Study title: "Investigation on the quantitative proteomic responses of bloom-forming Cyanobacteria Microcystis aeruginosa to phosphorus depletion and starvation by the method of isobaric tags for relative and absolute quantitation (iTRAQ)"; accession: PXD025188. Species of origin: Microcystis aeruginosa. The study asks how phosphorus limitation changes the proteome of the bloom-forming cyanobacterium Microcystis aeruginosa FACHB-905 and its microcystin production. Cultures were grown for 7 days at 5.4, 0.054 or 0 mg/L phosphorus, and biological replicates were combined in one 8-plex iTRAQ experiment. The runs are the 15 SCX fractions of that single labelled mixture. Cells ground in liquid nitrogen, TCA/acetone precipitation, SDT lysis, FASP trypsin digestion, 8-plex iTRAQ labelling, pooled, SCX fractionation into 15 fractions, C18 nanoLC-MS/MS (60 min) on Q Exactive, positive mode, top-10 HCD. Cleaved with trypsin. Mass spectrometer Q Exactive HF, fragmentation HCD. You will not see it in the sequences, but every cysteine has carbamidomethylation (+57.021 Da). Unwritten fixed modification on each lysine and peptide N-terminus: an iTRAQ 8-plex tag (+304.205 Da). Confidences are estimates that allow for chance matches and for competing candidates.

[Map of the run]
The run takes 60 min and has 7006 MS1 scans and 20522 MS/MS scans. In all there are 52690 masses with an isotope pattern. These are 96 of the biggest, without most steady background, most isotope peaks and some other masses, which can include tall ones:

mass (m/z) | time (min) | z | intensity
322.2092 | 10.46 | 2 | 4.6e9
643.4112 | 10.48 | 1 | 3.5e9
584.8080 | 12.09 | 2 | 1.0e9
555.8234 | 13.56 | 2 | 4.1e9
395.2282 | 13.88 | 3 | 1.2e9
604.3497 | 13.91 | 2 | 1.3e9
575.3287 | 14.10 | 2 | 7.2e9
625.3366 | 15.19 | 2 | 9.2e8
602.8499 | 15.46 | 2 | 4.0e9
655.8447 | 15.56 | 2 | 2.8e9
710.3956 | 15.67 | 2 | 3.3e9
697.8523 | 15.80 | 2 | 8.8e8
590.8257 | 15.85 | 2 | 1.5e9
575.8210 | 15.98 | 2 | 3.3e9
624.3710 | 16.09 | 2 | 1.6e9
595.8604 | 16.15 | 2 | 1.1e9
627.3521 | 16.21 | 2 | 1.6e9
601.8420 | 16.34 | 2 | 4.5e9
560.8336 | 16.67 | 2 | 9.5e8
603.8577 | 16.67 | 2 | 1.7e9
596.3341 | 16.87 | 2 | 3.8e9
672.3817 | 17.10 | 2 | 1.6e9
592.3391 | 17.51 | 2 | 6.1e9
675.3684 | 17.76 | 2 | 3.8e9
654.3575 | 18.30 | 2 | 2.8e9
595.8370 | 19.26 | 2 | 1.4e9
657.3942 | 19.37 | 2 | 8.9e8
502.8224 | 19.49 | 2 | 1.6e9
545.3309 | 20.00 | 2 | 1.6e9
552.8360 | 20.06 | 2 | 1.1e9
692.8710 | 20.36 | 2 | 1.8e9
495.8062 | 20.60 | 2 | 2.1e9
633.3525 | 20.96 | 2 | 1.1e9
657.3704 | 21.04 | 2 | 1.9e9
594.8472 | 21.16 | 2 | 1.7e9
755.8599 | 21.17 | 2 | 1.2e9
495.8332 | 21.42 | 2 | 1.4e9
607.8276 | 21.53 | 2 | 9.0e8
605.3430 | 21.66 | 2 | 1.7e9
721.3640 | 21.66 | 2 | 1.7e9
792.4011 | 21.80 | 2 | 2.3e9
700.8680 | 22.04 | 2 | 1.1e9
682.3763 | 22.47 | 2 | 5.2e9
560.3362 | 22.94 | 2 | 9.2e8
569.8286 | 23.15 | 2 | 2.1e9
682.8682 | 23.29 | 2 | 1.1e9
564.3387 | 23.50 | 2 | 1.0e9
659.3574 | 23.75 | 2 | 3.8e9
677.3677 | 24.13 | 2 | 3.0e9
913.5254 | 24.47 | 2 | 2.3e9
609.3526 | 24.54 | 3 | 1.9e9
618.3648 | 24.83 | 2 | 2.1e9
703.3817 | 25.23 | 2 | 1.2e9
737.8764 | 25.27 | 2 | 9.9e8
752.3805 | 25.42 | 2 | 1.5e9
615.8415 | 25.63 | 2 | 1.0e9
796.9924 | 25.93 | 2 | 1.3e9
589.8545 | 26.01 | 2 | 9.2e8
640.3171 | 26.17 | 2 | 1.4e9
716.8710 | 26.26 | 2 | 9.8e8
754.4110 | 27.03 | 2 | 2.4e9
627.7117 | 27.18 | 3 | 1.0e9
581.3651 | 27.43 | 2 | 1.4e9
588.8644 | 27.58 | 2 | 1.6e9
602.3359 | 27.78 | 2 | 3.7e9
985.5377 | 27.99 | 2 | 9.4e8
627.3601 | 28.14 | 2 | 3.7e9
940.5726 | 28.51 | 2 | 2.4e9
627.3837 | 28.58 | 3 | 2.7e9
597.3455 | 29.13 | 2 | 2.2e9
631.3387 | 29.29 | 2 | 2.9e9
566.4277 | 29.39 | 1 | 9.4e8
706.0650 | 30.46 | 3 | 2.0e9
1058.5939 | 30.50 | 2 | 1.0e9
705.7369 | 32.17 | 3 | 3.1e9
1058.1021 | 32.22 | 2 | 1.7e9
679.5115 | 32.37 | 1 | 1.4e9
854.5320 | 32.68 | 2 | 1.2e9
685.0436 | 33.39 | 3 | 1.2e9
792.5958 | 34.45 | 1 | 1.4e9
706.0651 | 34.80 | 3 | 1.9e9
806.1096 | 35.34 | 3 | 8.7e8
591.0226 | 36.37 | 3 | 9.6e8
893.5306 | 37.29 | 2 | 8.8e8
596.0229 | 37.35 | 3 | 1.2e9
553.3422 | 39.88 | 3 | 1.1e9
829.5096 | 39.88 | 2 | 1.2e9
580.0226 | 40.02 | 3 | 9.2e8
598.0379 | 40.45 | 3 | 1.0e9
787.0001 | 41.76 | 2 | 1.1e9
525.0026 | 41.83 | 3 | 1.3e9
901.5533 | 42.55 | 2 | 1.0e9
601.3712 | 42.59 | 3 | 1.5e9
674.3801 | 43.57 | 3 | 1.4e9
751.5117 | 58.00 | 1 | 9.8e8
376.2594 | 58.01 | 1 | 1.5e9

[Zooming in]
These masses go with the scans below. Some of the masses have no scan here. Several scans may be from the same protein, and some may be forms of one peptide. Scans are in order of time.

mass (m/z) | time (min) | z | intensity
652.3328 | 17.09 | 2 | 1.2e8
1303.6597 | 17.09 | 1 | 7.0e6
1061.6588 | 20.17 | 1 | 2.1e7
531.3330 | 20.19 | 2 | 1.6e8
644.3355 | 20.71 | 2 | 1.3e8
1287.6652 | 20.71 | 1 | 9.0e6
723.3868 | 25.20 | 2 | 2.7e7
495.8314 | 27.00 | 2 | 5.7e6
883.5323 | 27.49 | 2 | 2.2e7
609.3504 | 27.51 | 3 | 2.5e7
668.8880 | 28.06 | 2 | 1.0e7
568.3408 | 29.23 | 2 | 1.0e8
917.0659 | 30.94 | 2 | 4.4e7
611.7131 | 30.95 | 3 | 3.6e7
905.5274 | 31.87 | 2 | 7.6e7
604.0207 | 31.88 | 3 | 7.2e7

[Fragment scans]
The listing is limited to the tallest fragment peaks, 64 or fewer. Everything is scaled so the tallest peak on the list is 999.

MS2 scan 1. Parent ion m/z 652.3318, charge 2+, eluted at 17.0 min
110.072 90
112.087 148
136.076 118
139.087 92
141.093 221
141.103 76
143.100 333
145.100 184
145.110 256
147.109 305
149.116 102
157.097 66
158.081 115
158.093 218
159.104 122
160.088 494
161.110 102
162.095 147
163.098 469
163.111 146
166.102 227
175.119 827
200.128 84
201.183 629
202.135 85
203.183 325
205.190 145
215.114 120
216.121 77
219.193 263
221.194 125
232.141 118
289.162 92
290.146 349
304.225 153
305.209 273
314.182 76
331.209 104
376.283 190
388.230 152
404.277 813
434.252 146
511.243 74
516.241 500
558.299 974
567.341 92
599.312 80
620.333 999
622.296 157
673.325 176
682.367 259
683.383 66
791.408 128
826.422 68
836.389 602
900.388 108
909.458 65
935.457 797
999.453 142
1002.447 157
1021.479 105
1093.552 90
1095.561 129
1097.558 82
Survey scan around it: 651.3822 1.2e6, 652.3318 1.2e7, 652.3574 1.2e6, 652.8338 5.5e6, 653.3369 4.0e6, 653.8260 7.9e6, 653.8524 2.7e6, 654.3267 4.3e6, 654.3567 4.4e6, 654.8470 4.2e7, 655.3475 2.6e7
First choice: VYDGSM[+15.9949]VGR
Confidence: firm, 99%
Ion assignments:
110.072 90 = unassigned
112.087 148 = immonium R-NH3
136.076 118 = immonium Y
139.087 92 = unassigned
141.093 221 = unassigned
141.103 76 = unassigned
143.100 333 = unassigned
145.100 184 = unassigned
145.110 256 = unassigned
147.109 305 = unassigned
149.116 102 = unassigned
157.097 66 = unassigned
158.081 115 = unassigned
158.093 218 = y(1)-NH3
159.104 122 = unassigned
160.088 494 = unassigned
161.110 102 = unassigned
162.095 147 = unassigned
163.098 469 = unassigned
163.111 146 = unassigned
166.102 227 = unassigned
175.119 827 = y(1)
200.128 84 = unassigned
201.183 629 = unassigned
202.135 85 = unassigned
203.183 325 = unassigned
205.190 145 = unassigned
215.114 120 = y(2)-NH3
216.121 77 = unassigned
219.193 263 = unassigned
221.194 125 = unassigned
232.141 118 = y(2)
289.162 92 = unassigned
290.146 349 = unassigned
304.225 153 = unassigned
305.209 273 = unassigned
314.182 76 = y(3)-NH3
331.209 104 = y(3)
376.283 190 = a(1)
388.230 152 = unassigned
404.277 813 = b(1)
434.252 146 = unassigned
511.243 74 = unassigned
516.241 500 = unassigned
558.299 974 = y(6)-CH4SO
567.341 92 = b(2)
599.312 80 = unassigned
620.333 999 = precursor-CH4SO++
622.296 157 = y(6)
673.325 176 = y(7)-CH4SO
682.367 259 = b(3)
683.383 66 = unassigned
791.408 128 = unassigned
826.422 68 = b(5)
836.389 602 = y(8)-CH4SO
900.388 108 = y(8)
909.458 65 = b(6)-CH4SO
935.457 797 = unassigned
999.453 142 = unassigned
1002.447 157 = unassigned
1021.479 105 = unassigned
1093.552 90 = unassigned
1095.561 129 = unassigned
1097.558 82 = unassigned

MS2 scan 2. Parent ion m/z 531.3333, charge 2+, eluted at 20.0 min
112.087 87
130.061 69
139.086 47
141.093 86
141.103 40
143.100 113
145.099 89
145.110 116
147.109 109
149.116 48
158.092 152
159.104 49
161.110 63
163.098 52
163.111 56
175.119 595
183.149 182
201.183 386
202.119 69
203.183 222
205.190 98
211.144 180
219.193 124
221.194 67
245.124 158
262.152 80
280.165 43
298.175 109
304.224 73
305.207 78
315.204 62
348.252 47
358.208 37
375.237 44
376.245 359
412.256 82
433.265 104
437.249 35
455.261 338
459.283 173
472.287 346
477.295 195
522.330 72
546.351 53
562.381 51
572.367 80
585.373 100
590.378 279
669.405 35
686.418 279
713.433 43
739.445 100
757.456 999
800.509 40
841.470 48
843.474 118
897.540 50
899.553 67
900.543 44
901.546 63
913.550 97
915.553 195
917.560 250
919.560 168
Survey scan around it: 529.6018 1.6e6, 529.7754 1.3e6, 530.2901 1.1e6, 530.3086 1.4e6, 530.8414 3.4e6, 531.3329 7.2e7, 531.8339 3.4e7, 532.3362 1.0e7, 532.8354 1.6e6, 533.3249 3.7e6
First choice: ATLPLSR
Confidence: firm, 99%
Ion assignments:
112.087 87 = immonium R-NH3
130.061 69 = unassigned
139.086 47 = unassigned
141.093 86 = unassigned
141.103 40 = unassigned
143.100 113 = unassigned
145.099 89 = unassigned
145.110 116 = unassigned
147.109 109 = unassigned
149.116 48 = unassigned
158.092 152 = y(1)-NH3
159.104 49 = unassigned
161.110 63 = unassigned
163.098 52 = unassigned
163.111 56 = unassigned
175.119 595 = y(1)
183.149 182 = unassigned
201.183 386 = unassigned
202.119 69 = unassigned
203.183 222 = unassigned
205.190 98 = unassigned
211.144 180 = unassigned
219.193 124 = unassigned
221.194 67 = unassigned
245.124 158 = y(2)-NH3
262.152 80 = y(2)
280.165 43 = PLS-H2O internal
298.175 109 = PLS internal
304.224 73 = unassigned
305.207 78 = unassigned
315.204 62 = unassigned
348.252 47 = a(1)
358.208 37 = y(3)-NH3
375.237 44 = y(3)
376.245 359 = b(1)
412.256 82 = unassigned
433.265 104 = unassigned
437.249 35 = unassigned
455.261 338 = y(4)-NH3
459.283 173 = b(2)-H2O
472.287 346 = y(4)
477.295 195 = b(2)
522.330 72 = precursor-H2O++
546.351 53 = unassigned
562.381 51 = a(3)
572.367 80 = b(3)-H2O
585.373 100 = y(5)
590.378 279 = b(3)
669.405 35 = y(6)-NH3
686.418 279 = y(6)
713.433 43 = unassigned
739.445 100 = unassigned
757.456 999 = unassigned
800.509 40 = b(5)
841.470 48 = unassigned
843.474 118 = unassigned
897.540 50 = unassigned
899.553 67 = unassigned
900.543 44 = unassigned
901.546 63 = unassigned
913.550 97 = unassigned
915.553 195 = unassigned
917.560 250 = unassigned
919.560 168 = unassigned

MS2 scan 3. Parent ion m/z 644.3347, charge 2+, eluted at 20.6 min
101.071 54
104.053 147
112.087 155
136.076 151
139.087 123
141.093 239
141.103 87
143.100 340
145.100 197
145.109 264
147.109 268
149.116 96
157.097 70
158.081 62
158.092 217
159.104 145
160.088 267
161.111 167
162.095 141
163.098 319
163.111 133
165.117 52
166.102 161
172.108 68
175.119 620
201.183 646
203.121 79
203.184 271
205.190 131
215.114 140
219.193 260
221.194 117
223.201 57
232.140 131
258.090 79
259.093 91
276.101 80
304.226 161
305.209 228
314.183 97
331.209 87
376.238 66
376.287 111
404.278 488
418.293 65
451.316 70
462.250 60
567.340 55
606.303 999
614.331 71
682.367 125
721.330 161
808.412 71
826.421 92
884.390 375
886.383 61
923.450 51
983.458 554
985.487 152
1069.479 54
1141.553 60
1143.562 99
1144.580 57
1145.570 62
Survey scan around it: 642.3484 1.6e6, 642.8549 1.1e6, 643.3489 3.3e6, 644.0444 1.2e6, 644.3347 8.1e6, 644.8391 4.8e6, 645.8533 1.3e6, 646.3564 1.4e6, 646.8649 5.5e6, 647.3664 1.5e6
Against scan 1, the neutral mass is about 15.99 Da lighter. Shared peaks include scan 1's b(1), b(2), b(3), b(5), y(1), y(2) and y(3). Moved by the same mass: scan 1's y(6) to 606.303, y(8) to 884.390.
First choice: VYDGSMVGR
Confidence: firm, 99%
Ion assignments:
101.071 54 = unassigned
104.053 147 = immonium M
112.087 155 = immonium R-NH3
136.076 151 = immonium Y
139.087 123 = unassigned
141.093 239 = unassigned
141.103 87 = unassigned
143.100 340 = unassigned
145.100 197 = unassigned
145.109 264 = unassigned
147.109 268 = unassigned
149.116 96 = unassigned
157.097 70 = unassigned
158.081 62 = unassigned
158.092 217 = y(1)-NH3
159.104 145 = unassigned
160.088 267 = unassigned
161.111 167 = unassigned
162.095 141 = unassigned
163.098 319 = unassigned
163.111 133 = unassigned
165.117 52 = unassigned
166.102 161 = unassigned
172.108 68 = unassigned
175.119 620 = y(1)
201.183 646 = unassigned
203.121 79 = unassigned
203.184 271 = unassigned
205.190 131 = unassigned
215.114 140 = y(2)-NH3
219.193 260 = unassigned
221.194 117 = unassigned
223.201 57 = unassigned
232.140 131 = y(2)
258.090 79 = GSM-H2O internal
259.093 91 = unassigned
276.101 80 = GSM internal
304.226 161 = unassigned
305.209 228 = unassigned
314.183 97 = y(3)-NH3
331.209 87 = y(3)
376.238 66 = unassigned
376.287 111 = a(1)
404.278 488 = b(1)
418.293 65 = unassigned
451.316 70 = unassigned
462.250 60 = y(4)
567.340 55 = b(2)
606.303 999 = y(6)
614.331 71 = unassigned
682.367 125 = b(3)
721.330 161 = y(7)
808.412 71 = b(5)-H2O
826.421 92 = b(5)
884.390 375 = y(8)
886.383 61 = unassigned
923.450 51 = unassigned
983.458 554 = unassigned
985.487 152 = unassigned
1069.479 54 = unassigned
1141.553 60 = unassigned
1143.562 99 = unassigned
1144.580 57 = unassigned
1145.570 62 = unassigned

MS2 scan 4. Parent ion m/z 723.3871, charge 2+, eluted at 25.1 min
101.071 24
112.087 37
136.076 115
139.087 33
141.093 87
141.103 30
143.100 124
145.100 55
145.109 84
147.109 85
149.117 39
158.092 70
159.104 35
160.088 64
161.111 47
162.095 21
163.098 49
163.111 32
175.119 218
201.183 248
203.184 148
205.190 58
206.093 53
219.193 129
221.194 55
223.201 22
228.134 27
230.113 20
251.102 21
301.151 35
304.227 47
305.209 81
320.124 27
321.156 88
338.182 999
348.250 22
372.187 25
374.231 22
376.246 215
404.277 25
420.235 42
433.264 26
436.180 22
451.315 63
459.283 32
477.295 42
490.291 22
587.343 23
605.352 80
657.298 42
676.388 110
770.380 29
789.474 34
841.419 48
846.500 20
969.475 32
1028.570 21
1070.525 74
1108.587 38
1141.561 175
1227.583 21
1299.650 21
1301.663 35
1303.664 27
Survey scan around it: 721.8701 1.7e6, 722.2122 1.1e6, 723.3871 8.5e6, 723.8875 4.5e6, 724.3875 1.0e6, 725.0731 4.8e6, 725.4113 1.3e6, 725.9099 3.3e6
First choice: ATQAIGFDYR
Confidence: firm, 99%
Ion assignments:
101.071 24 = immonium Q
112.087 37 = immonium R-NH3
136.076 115 = immonium Y
139.087 33 = unassigned
141.093 87 = unassigned
141.103 30 = unassigned
143.100 124 = unassigned
145.100 55 = unassigned
145.109 84 = unassigned
147.109 85 = unassigned
149.117 39 = unassigned
158.092 70 = y(1)-NH3
159.104 35 = unassigned
160.088 64 = unassigned
161.111 47 = unassigned
162.095 21 = unassigned
163.098 49 = unassigned
163.111 32 = unassigned
175.119 218 = y(1)
201.183 248 = unassigned
203.184 148 = unassigned
205.190 58 = unassigned
206.093 53 = unassigned
219.193 129 = unassigned
221.194 55 = unassigned
223.201 22 = unassigned
228.134 27 = unassigned
230.113 20 = TQ internal
251.102 21 = unassigned
301.151 35 = TQA internal
304.227 47 = unassigned
305.209 81 = intact tag
320.124 27 = GFD internal
321.156 88 = y(2)-NH3
338.182 999 = y(2)
348.250 22 = a(1)
372.187 25 = unassigned
374.231 22 = unassigned
376.246 215 = b(1)
404.277 25 = unassigned
420.235 42 = unassigned
433.264 26 = unassigned
436.180 22 = y(3)-NH3
451.315 63 = unassigned
459.283 32 = b(2)-H2O
477.295 42 = b(2)
490.291 22 = unassigned
587.343 23 = b(3)-H2O
605.352 80 = b(3)
657.298 42 = y(5)
676.388 110 = b(4)
770.380 29 = y(6)
789.474 34 = b(5)
841.419 48 = y(7)
846.500 20 = b(6)
969.475 32 = y(8)
1028.570 21 = unassigned
1070.525 74 = y(9)
1108.587 38 = b(8)
1141.561 175 = unassigned
1227.583 21 = unassigned
1299.650 21 = unassigned
1301.663 35 = unassigned
1303.664 27 = unassigned

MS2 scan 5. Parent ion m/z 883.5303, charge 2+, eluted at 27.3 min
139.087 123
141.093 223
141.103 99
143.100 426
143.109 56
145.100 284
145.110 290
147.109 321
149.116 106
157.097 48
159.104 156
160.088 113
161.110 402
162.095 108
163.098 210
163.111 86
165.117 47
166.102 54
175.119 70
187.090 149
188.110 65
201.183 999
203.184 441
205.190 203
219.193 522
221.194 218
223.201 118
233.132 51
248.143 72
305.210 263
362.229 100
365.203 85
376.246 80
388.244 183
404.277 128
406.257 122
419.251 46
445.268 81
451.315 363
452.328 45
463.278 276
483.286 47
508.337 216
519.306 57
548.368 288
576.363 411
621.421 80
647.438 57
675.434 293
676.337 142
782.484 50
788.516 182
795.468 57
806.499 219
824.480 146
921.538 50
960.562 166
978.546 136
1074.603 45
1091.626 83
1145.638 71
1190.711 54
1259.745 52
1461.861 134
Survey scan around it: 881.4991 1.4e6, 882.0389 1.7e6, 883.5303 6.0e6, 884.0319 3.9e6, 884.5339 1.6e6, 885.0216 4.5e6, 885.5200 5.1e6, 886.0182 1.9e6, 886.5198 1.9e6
First choice: TGIVLGN[+0.9840]GGALGK
Confidence: firm, 99%
Ion assignments:
139.087 123 = unassigned
141.093 223 = unassigned
141.103 99 = unassigned
143.100 426 = unassigned
143.109 56 = unassigned
145.100 284 = unassigned
145.110 290 = unassigned
147.109 321 = unassigned
149.116 106 = unassigned
157.097 48 = unassigned
159.104 156 = unassigned
160.088 113 = unassigned
161.110 402 = unassigned
162.095 108 = unassigned
163.098 210 = unassigned
163.111 86 = unassigned
165.117 47 = unassigned
166.102 54 = unassigned
175.119 70 = unassigned
187.090 149 = unassigned
188.110 65 = unassigned
201.183 999 = unassigned
203.184 441 = unassigned
205.190 203 = unassigned
219.193 522 = unassigned
221.194 218 = unassigned
223.201 118 = unassigned
233.132 51 = unassigned
248.143 72 = unassigned
305.210 263 = intact tag
362.229 100 = unassigned
365.203 85 = unassigned
376.246 80 = unassigned
388.244 183 = unassigned
404.277 128 = unassigned
406.257 122 = b(1)
419.251 46 = unassigned
445.268 81 = b(2)-H2O
451.315 363 = y(1)
452.328 45 = unassigned
463.278 276 = b(2)
483.286 47 = unassigned
508.337 216 = y(2)
519.306 57 = unassigned
548.368 288 = a(3)
576.363 411 = b(3)
621.421 80 = y(3)
647.438 57 = a(4)
675.434 293 = b(4)
676.337 142 = unassigned
782.484 50 = unassigned
788.516 182 = b(5)
795.468 57 = unassigned
806.499 219 = y(6)
824.480 146 = unassigned
921.538 50 = unassigned
960.562 166 = b(7)
978.546 136 = y(8)
1074.603 45 = b(9)
1091.626 83 = y(9)
1145.638 71 = b(10)
1190.711 54 = y(10)
1259.745 52 = unassigned
1461.861 134 = unassigned

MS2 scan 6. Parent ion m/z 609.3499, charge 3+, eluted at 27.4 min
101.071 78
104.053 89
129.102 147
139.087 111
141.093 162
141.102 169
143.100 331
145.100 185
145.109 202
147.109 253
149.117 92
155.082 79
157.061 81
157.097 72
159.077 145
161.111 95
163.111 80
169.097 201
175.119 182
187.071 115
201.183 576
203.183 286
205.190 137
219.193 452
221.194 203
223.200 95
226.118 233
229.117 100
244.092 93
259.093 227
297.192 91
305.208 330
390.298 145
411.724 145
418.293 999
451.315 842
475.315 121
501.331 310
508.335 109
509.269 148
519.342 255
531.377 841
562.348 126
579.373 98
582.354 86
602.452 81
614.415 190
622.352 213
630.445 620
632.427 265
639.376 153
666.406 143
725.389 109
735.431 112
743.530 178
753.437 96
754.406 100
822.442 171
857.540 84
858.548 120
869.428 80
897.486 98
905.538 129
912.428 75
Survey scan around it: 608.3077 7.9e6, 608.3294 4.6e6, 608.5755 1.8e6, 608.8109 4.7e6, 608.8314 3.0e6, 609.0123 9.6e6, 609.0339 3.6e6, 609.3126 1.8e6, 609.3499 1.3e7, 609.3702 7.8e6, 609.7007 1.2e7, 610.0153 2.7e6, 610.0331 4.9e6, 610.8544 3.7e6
First choice: GM[+15.9949]LILGVPGCGK
Confidence: firm, 99%
Ion assignments:
101.071 78 = unassigned
104.053 89 = immonium M
129.102 147 = unassigned
139.087 111 = unassigned
141.093 162 = unassigned
141.102 169 = unassigned
143.100 331 = unassigned
145.100 185 = unassigned
145.109 202 = unassigned
147.109 253 = unassigned
149.117 92 = unassigned
155.082 79 = unassigned
157.061 81 = unassigned
157.097 72 = unassigned
159.077 145 = unassigned
161.111 95 = unassigned
163.111 80 = unassigned
169.097 201 = unassigned
175.119 182 = unassigned
187.071 115 = unassigned
201.183 576 = unassigned
203.183 286 = unassigned
205.190 137 = unassigned
219.193 452 = unassigned
221.194 203 = unassigned
223.200 95 = unassigned
226.118 233 = unassigned
229.117 100 = unassigned
244.092 93 = unassigned
259.093 227 = unassigned
297.192 91 = unassigned
305.208 330 = unassigned
390.298 145 = unassigned
411.724 145 = y(5)++
418.293 999 = unassigned
451.315 842 = y(1)
475.315 121 = unassigned
501.331 310 = unassigned
508.335 109 = y(2)
509.269 148 = b(2)
519.342 255 = unassigned
531.377 841 = unassigned
562.348 126 = unassigned
579.373 98 = unassigned
582.354 86 = unassigned
602.452 81 = unassigned
614.415 190 = unassigned
622.352 213 = b(3)
630.445 620 = unassigned
632.427 265 = unassigned
639.376 153 = unassigned
666.406 143 = unassigned
725.389 109 = y(4)
735.431 112 = b(4)
743.530 178 = unassigned
753.437 96 = unassigned
754.406 100 = unassigned
822.442 171 = y(5)
857.540 84 = unassigned
858.548 120 = unassigned
869.428 80 = unassigned
897.486 98 = unassigned
905.538 129 = b(6)
912.428 75 = unassigned

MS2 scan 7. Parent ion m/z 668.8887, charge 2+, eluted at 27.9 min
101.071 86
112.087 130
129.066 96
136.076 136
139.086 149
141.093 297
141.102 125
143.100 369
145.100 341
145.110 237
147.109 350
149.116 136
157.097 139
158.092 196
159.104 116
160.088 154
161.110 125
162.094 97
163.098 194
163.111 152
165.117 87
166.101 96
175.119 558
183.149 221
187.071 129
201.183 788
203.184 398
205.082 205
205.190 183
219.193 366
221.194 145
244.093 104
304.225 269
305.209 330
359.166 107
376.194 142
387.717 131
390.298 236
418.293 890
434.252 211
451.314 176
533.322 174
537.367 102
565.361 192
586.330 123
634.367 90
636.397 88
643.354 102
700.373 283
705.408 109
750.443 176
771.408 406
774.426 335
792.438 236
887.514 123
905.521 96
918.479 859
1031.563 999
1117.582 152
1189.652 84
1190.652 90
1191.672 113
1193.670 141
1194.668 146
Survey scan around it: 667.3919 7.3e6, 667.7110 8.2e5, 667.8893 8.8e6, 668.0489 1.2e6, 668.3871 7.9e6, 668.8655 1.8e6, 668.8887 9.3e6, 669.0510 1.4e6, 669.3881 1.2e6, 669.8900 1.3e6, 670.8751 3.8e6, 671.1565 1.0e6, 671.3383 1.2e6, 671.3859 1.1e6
First choice: LFAGGPIGSGR selected as M+1
Confidence: firm, 99%
Ion assignments:
101.071 86 = unassigned
112.087 130 = immonium R-NH3
129.066 96 = unassigned
136.076 136 = unassigned
139.086 149 = unassigned
141.093 297 = unassigned
141.102 125 = unassigned
143.100 369 = unassigned
145.100 341 = unassigned
145.110 237 = unassigned
147.109 350 = unassigned
149.116 136 = unassigned
157.097 139 = unassigned
158.092 196 = y(1)-NH3
159.104 116 = unassigned
160.088 154 = unassigned
161.110 125 = unassigned
162.094 97 = unassigned
163.098 194 = unassigned
163.111 152 = unassigned
165.117 87 = unassigned
166.101 96 = unassigned
175.119 558 = y(1)
183.149 221 = unassigned
187.071 129 = unassigned
201.183 788 = unassigned
203.184 398 = unassigned
205.082 205 = unassigned
205.190 183 = unassigned
219.193 366 = unassigned
221.194 145 = unassigned
244.093 104 = unassigned
304.225 269 = unassigned
305.209 330 = unassigned
359.166 107 = y(4)-NH3
376.194 142 = y(4)
387.717 131 = unassigned
390.298 236 = a(1)
418.293 890 = b(1)
434.252 211 = unassigned
451.314 176 = unassigned
533.322 174 = unassigned
537.367 102 = a(2)
565.361 192 = b(2)
586.330 123 = y(6)
634.367 90 = unassigned
636.397 88 = b(3)
643.354 102 = y(7)
700.373 283 = y(8)
705.408 109 = unassigned
750.443 176 = b(5)
771.408 406 = y(9)
774.426 335 = unassigned
792.438 236 = unassigned
887.514 123 = unassigned
905.521 96 = unassigned
918.479 859 = y(10)
1031.563 999 = unassigned
1117.582 152 = unassigned
1189.652 84 = unassigned
1190.652 90 = unassigned
1191.672 113 = unassigned
1193.670 141 = unassigned
1194.668 146 = unassigned

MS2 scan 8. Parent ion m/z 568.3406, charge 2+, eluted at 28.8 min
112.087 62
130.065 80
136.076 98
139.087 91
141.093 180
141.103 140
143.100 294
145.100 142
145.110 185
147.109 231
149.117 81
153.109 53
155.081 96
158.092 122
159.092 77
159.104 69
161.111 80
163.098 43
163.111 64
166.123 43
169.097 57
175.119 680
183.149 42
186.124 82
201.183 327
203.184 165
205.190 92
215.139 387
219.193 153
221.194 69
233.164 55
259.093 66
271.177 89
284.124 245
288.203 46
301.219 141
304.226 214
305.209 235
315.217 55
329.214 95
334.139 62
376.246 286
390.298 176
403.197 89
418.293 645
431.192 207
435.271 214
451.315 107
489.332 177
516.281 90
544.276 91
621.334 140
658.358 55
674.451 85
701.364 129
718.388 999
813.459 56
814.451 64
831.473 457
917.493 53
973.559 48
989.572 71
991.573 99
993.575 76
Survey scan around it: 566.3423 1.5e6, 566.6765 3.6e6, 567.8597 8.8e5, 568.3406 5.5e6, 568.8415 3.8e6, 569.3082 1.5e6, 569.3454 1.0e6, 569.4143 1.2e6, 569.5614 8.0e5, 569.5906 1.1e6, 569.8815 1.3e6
First choice: LPGEFLR
Confidence: good, 95%
Ion assignments:
112.087 62 = immonium R-NH3
130.065 80 = unassigned
136.076 98 = unassigned
139.087 91 = unassigned
141.093 180 = unassigned
141.103 140 = unassigned
143.100 294 = unassigned
145.100 142 = unassigned
145.110 185 = unassigned
147.109 231 = unassigned
149.117 81 = unassigned
153.109 53 = unassigned
155.081 96 = unassigned
158.092 122 = y(1)-NH3
159.092 77 = unassigned
159.104 69 = unassigned
161.111 80 = unassigned
163.098 43 = unassigned
163.111 64 = unassigned
166.123 43 = unassigned
169.097 57 = unassigned
175.119 680 = y(1)
183.149 42 = unassigned
186.124 82 = unassigned
201.183 327 = unassigned
203.184 165 = unassigned
205.190 92 = unassigned
215.139 387 = unassigned
219.193 153 = unassigned
221.194 69 = unassigned
233.164 55 = unassigned
259.093 66 = unassigned
271.177 89 = y(2)-NH3
284.124 245 = PGE internal
288.203 46 = y(2)
301.219 141 = unassigned
304.226 214 = unassigned
305.209 235 = unassigned
315.217 55 = unassigned
329.214 95 = unassigned
334.139 62 = GEF internal
376.246 286 = unassigned
390.298 176 = a(1)
403.197 89 = unassigned
418.293 645 = b(1)
431.192 207 = PGEF internal
435.271 214 = y(3)
451.315 107 = unassigned
489.332 177 = unassigned
516.281 90 = unassigned
544.276 91 = PGEFL internal
621.334 140 = y(5)
658.358 55 = unassigned
674.451 85 = unassigned
701.364 129 = y(6)-NH3
718.388 999 = y(6)
813.459 56 = unassigned
814.451 64 = unassigned
831.473 457 = unassigned
917.493 53 = unassigned
973.559 48 = unassigned
989.572 71 = unassigned
991.573 99 = unassigned
993.575 76 = unassigned

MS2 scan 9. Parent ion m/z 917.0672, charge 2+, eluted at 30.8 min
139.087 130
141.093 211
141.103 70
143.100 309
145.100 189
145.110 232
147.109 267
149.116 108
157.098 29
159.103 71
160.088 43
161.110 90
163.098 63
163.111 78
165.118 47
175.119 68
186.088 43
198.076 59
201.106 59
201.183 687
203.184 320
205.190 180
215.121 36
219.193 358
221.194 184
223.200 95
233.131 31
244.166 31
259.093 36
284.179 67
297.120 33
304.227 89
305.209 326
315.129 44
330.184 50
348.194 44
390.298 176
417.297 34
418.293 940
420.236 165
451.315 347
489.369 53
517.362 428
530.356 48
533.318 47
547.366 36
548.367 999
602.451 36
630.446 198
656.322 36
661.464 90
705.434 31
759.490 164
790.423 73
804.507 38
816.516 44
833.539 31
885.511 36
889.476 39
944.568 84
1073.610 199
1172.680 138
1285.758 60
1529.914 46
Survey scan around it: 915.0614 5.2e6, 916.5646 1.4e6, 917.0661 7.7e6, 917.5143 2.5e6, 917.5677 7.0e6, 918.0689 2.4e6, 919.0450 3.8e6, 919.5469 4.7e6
First choice: IVLEGQEVLPK
Confidence: firm, 99%
Ion assignments:
139.087 130 = unassigned
141.093 211 = unassigned
141.103 70 = unassigned
143.100 309 = unassigned
145.100 189 = unassigned
145.110 232 = unassigned
147.109 267 = unassigned
149.116 108 = unassigned
157.098 29 = unassigned
159.103 71 = unassigned
160.088 43 = unassigned
161.110 90 = unassigned
163.098 63 = unassigned
163.111 78 = unassigned
165.118 47 = unassigned
175.119 68 = unassigned
186.088 43 = GQ internal
198.076 59 = unassigned
201.106 59 = unassigned
201.183 687 = unassigned
203.184 320 = unassigned
205.190 180 = unassigned
215.121 36 = unassigned
219.193 358 = unassigned
221.194 184 = unassigned
223.200 95 = unassigned
233.131 31 = unassigned
244.166 31 = unassigned
259.093 36 = unassigned
284.179 67 = unassigned
297.120 33 = EGQ-H2O internal
304.227 89 = unassigned
305.209 326 = intact tag
315.129 44 = EGQ internal
330.184 50 = unassigned
348.194 44 = unassigned
390.298 176 = a(1)
417.297 34 = unassigned
418.293 940 = b(1)
420.236 165 = unassigned
451.315 347 = y(1)
489.369 53 = a(2)
517.362 428 = b(2)
530.356 48 = y(2)-H2O
533.318 47 = unassigned
547.366 36 = unassigned
548.367 999 = y(2)
602.451 36 = a(3)
630.446 198 = b(3)
656.322 36 = unassigned
661.464 90 = unassigned
705.434 31 = unassigned
759.490 164 = b(4)
790.423 73 = unassigned
804.507 38 = unassigned
816.516 44 = b(5)
833.539 31 = unassigned
885.511 36 = unassigned
889.476 39 = unassigned
944.568 84 = b(6)
1073.610 199 = b(7)
1172.680 138 = b(8)
1285.758 60 = b(9)
1529.914 46 = unassigned

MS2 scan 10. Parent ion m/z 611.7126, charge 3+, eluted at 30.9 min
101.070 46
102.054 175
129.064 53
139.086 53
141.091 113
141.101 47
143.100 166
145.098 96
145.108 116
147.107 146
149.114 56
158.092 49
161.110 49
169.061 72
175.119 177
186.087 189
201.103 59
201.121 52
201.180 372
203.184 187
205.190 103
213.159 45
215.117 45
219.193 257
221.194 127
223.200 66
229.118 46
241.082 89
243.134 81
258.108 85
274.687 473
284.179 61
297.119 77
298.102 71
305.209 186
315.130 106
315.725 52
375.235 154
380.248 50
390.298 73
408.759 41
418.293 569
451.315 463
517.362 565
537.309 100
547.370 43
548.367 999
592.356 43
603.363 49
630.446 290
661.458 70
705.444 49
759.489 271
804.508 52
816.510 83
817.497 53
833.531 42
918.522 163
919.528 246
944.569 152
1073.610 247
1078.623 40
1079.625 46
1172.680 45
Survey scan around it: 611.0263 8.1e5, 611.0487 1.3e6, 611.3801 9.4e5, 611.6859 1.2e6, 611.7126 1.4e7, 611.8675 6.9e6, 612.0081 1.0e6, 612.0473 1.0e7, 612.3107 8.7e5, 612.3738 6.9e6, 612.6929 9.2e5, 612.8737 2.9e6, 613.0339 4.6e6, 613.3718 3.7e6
The same neutral mass as scan 9, in a different charge state and at about the same time. The peaks in common include scan 9's b(3), b(4), b(5), b(6), b(7), b(8), y(1) and y(2).
First choice: IVLEGQEVLPK
Confidence: firm, 99%
Ion assignments:
101.070 46 = immonium Q
102.054 175 = immonium E
129.064 53 = unassigned
139.086 53 = unassigned
141.091 113 = unassigned
141.101 47 = unassigned
143.100 166 = unassigned
145.098 96 = unassigned
145.108 116 = unassigned
147.107 146 = unassigned
149.114 56 = unassigned
158.092 49 = GQ-CO internal
161.110 49 = unassigned
169.061 72 = unassigned
175.119 177 = unassigned
186.087 189 = GQ internal
201.103 59 = unassigned
201.121 52 = EV-CO internal
201.180 372 = unassigned
203.184 187 = unassigned
205.190 103 = unassigned
213.159 45 = VL internal
215.117 45 = unassigned
219.193 257 = unassigned
221.194 127 = unassigned
223.200 66 = unassigned
229.118 46 = EV internal
241.082 89 = unassigned
243.134 81 = LE internal
258.108 85 = QE internal
274.687 473 = y(2)++
284.179 61 = unassigned
297.119 77 = EGQ-H2O internal
298.102 71 = unassigned
305.209 186 = intact tag
315.130 106 = EGQ internal
315.725 52 = unassigned
375.235 154 = unassigned
380.248 50 = unassigned
390.298 73 = a(1)
408.759 41 = unassigned
418.293 569 = b(1)
451.315 463 = y(1)
517.362 565 = b(2)
537.309 100 = unassigned
547.370 43 = unassigned
548.367 999 = y(2)
592.356 43 = unassigned
603.363 49 = unassigned
630.446 290 = b(3)
661.458 70 = y(3)
705.444 49 = unassigned
759.489 271 = b(4)
804.508 52 = unassigned
816.510 83 = b(5)
817.497 53 = unassigned
833.531 42 = unassigned
918.522 163 = unassigned
919.528 246 = unassigned
944.569 152 = b(6)
1073.610 247 = b(7)
1078.623 40 = unassigned
1079.625 46 = unassigned
1172.680 45 = b(8)

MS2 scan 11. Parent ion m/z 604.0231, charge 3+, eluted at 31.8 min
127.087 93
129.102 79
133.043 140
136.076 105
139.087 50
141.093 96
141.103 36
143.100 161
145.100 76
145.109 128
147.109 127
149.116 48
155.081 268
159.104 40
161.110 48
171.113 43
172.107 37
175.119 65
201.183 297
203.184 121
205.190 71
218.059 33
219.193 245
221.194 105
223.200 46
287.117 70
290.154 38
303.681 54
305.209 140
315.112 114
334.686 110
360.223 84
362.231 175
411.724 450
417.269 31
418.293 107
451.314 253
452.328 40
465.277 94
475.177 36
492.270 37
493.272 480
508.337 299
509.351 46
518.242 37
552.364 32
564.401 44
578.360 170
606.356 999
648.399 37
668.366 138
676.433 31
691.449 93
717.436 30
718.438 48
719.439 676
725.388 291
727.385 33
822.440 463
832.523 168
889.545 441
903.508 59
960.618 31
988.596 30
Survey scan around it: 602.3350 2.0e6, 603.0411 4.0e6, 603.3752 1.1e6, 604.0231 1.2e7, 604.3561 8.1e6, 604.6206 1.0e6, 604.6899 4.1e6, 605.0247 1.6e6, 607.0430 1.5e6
Compared with scan 6, this peptide measures about 15.98 Da lighter. The peaks in common include that scan's y(1), y(2), y(4), y(5) and y(5)++. Shifted by that mass: that scan's b(4) to 719.439, b(6) to 889.545.
First choice: GMLILGVPGCGK
Confidence: firm, 99%
Ion assignments:
127.087 93 = PG-CO internal
129.102 79 = unassigned
133.043 140 = immonium C(cam)
136.076 105 = unassigned
139.087 50 = unassigned
141.093 96 = unassigned
141.103 36 = unassigned
143.100 161 = unassigned
145.100 76 = unassigned
145.109 128 = unassigned
147.109 127 = unassigned
149.116 48 = unassigned
155.081 268 = PG internal
159.104 40 = unassigned
161.110 48 = unassigned
171.113 43 = LG internal
172.107 37 = unassigned
175.119 65 = unassigned
201.183 297 = unassigned
203.184 121 = unassigned
205.190 71 = unassigned
218.059 33 = GC internal
219.193 245 = unassigned
221.194 105 = unassigned
223.200 46 = unassigned
287.117 70 = unassigned
290.154 38 = unassigned
303.681 54 = unassigned
305.209 140 = intact tag
315.112 114 = PGC internal
334.686 110 = y(3)++
360.223 84 = unassigned
362.231 175 = b(1)
411.724 450 = y(5)++
417.269 31 = unassigned
418.293 107 = unassigned
451.314 253 = y(1)
452.328 40 = unassigned
465.277 94 = a(2)
475.177 36 = unassigned
492.270 37 = unassigned
493.272 480 = b(2)
508.337 299 = y(2)
509.351 46 = unassigned
518.242 37 = unassigned
552.364 32 = unassigned
564.401 44 = unassigned
578.360 170 = a(3)
606.356 999 = b(3)
648.399 37 = unassigned
668.366 138 = y(3)
676.433 31 = unassigned
691.449 93 = unassigned
717.436 30 = unassigned
718.438 48 = unassigned
719.439 676 = b(4)
725.388 291 = y(4)
727.385 33 = unassigned
822.440 463 = y(5)
832.523 168 = b(5)
889.545 441 = b(6)
903.508 59 = unassigned
960.618 31 = unassigned
988.596 30 = unassigned

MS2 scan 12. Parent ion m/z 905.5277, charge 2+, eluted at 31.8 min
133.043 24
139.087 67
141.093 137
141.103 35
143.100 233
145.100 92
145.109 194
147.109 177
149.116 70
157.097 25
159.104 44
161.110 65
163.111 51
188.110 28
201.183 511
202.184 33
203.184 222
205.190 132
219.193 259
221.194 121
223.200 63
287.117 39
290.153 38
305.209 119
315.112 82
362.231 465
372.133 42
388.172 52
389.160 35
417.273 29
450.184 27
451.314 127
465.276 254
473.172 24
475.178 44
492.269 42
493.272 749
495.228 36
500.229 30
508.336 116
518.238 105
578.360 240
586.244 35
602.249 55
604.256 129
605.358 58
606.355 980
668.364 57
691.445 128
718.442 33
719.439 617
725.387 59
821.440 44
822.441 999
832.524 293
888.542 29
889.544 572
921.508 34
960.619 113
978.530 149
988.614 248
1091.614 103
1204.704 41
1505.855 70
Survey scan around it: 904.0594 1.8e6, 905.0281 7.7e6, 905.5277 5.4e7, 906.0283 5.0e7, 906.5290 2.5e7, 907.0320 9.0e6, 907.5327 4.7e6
Same neutral mass as scan 11, at another charge and at about the same time. Shared peaks include scan 11's b(4), b(5), b(6), y(1), y(2), y(3), y(4) and y(5).
First choice: GMLILGVPGCGK
Confidence: firm, 99%
Ion assignments:
133.043 24 = immonium C(cam)
139.087 67 = unassigned
141.093 137 = unassigned
141.103 35 = unassigned
143.100 233 = unassigned
145.100 92 = unassigned
145.109 194 = unassigned
147.109 177 = unassigned
149.116 70 = unassigned
157.097 25 = GV internal
159.104 44 = unassigned
161.110 65 = unassigned
163.111 51 = unassigned
188.110 28 = unassigned
201.183 511 = unassigned
202.184 33 = unassigned
203.184 222 = unassigned
205.190 132 = unassigned
219.193 259 = unassigned
221.194 121 = unassigned
223.200 63 = unassigned
287.117 39 = unassigned
290.153 38 = unassigned
305.209 119 = intact tag
315.112 82 = PGC internal
362.231 465 = b(1)
372.133 42 = PGCG internal
388.172 52 = unassigned
389.160 35 = unassigned
417.273 29 = unassigned
450.184 27 = unassigned
451.314 127 = y(1)
465.276 254 = a(2)
473.172 24 = unassigned
475.178 44 = unassigned
492.269 42 = unassigned
493.272 749 = b(2)
495.228 36 = unassigned
500.229 30 = unassigned
508.336 116 = y(2)
518.238 105 = unassigned
578.360 240 = a(3)
586.244 35 = unassigned
602.249 55 = unassigned
604.256 129 = unassigned
605.358 58 = unassigned
606.355 980 = b(3)
668.364 57 = y(3)
691.445 128 = a(4)
718.442 33 = unassigned
719.439 617 = b(4)
725.387 59 = y(4)
821.440 44 = unassigned
822.441 999 = y(5)
832.524 293 = b(5)
888.542 29 = unassigned
889.544 572 = b(6)
921.508 34 = y(6)
960.619 113 = a(7)
978.530 149 = y(7)
988.614 248 = b(7)
1091.614 103 = y(8)
1204.704 41 = y(9)
1505.855 70 = unassigned

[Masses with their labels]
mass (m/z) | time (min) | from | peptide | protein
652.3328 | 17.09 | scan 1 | VYDGSM[+15.9949]VGR | Uncharacterized AAA domain-containing protein ycf46 (B0JIK4)
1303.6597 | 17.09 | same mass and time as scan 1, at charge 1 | VYDGSM[+15.9949]VGR | Uncharacterized AAA domain-containing protein ycf46 (B0JIK4)
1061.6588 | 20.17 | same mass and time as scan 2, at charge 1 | ATLPLSR | Uncharacterized AAA domain-containing protein ycf46 (B0JIK4)
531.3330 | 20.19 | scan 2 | ATLPLSR | Uncharacterized AAA domain-containing protein ycf46 (B0JIK4)
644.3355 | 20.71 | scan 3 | VYDGSMVGR | Uncharacterized AAA domain-containing protein ycf46 (B0JIK4)
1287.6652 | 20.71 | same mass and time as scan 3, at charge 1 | VYDGSMVGR | Uncharacterized AAA domain-containing protein ycf46 (B0JIK4)
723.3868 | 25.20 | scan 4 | ATQAIGFDYR | Multidrug MFS transporter (B0JI66)
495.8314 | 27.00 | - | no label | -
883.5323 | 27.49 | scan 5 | TGIVLGN[+0.9840]GGALGK | Multidrug MFS transporter (B0JI66)
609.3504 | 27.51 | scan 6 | GM[+15.9949]LILGVPGCGK | Uncharacterized AAA domain-containing protein ycf46 (B0JIK4)
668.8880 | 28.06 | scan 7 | LFAGGPIGSGR selected as M+1 | Multidrug MFS transporter (B0JI66)
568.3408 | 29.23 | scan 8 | LPGEFLR | Uncharacterized AAA domain-containing protein ycf46 (B0JIK4)
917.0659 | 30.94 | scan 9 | IVLEGQEVLPK | Multidrug MFS transporter (B0JI66)
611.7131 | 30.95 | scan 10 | IVLEGQEVLPK | Multidrug MFS transporter (B0JI66)
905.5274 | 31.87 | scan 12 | GMLILGVPGCGK | Uncharacterized AAA domain-containing protein ycf46 (B0JIK4)
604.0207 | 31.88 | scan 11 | GMLILGVPGCGK | Uncharacterized AAA domain-containing protein ycf46 (B0JIK4)

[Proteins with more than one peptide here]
- Scans 1, 2, 3, 6, 8, 11 and 12: 4 peptides of Uncharacterized AAA domain-containing protein ycf46 (MAE_26800, B0JIK4). These scans cover residues 262-273, 296-304, 377-383 and 465-471 of its 503 residues.
- Scans 4, 5, 7, 9 and 10: 4 peptides of Multidrug MFS transporter (MAE_25420, B0JI66). These scans cover residues 171-183, 190-200 and 272-292 of its 307 residues.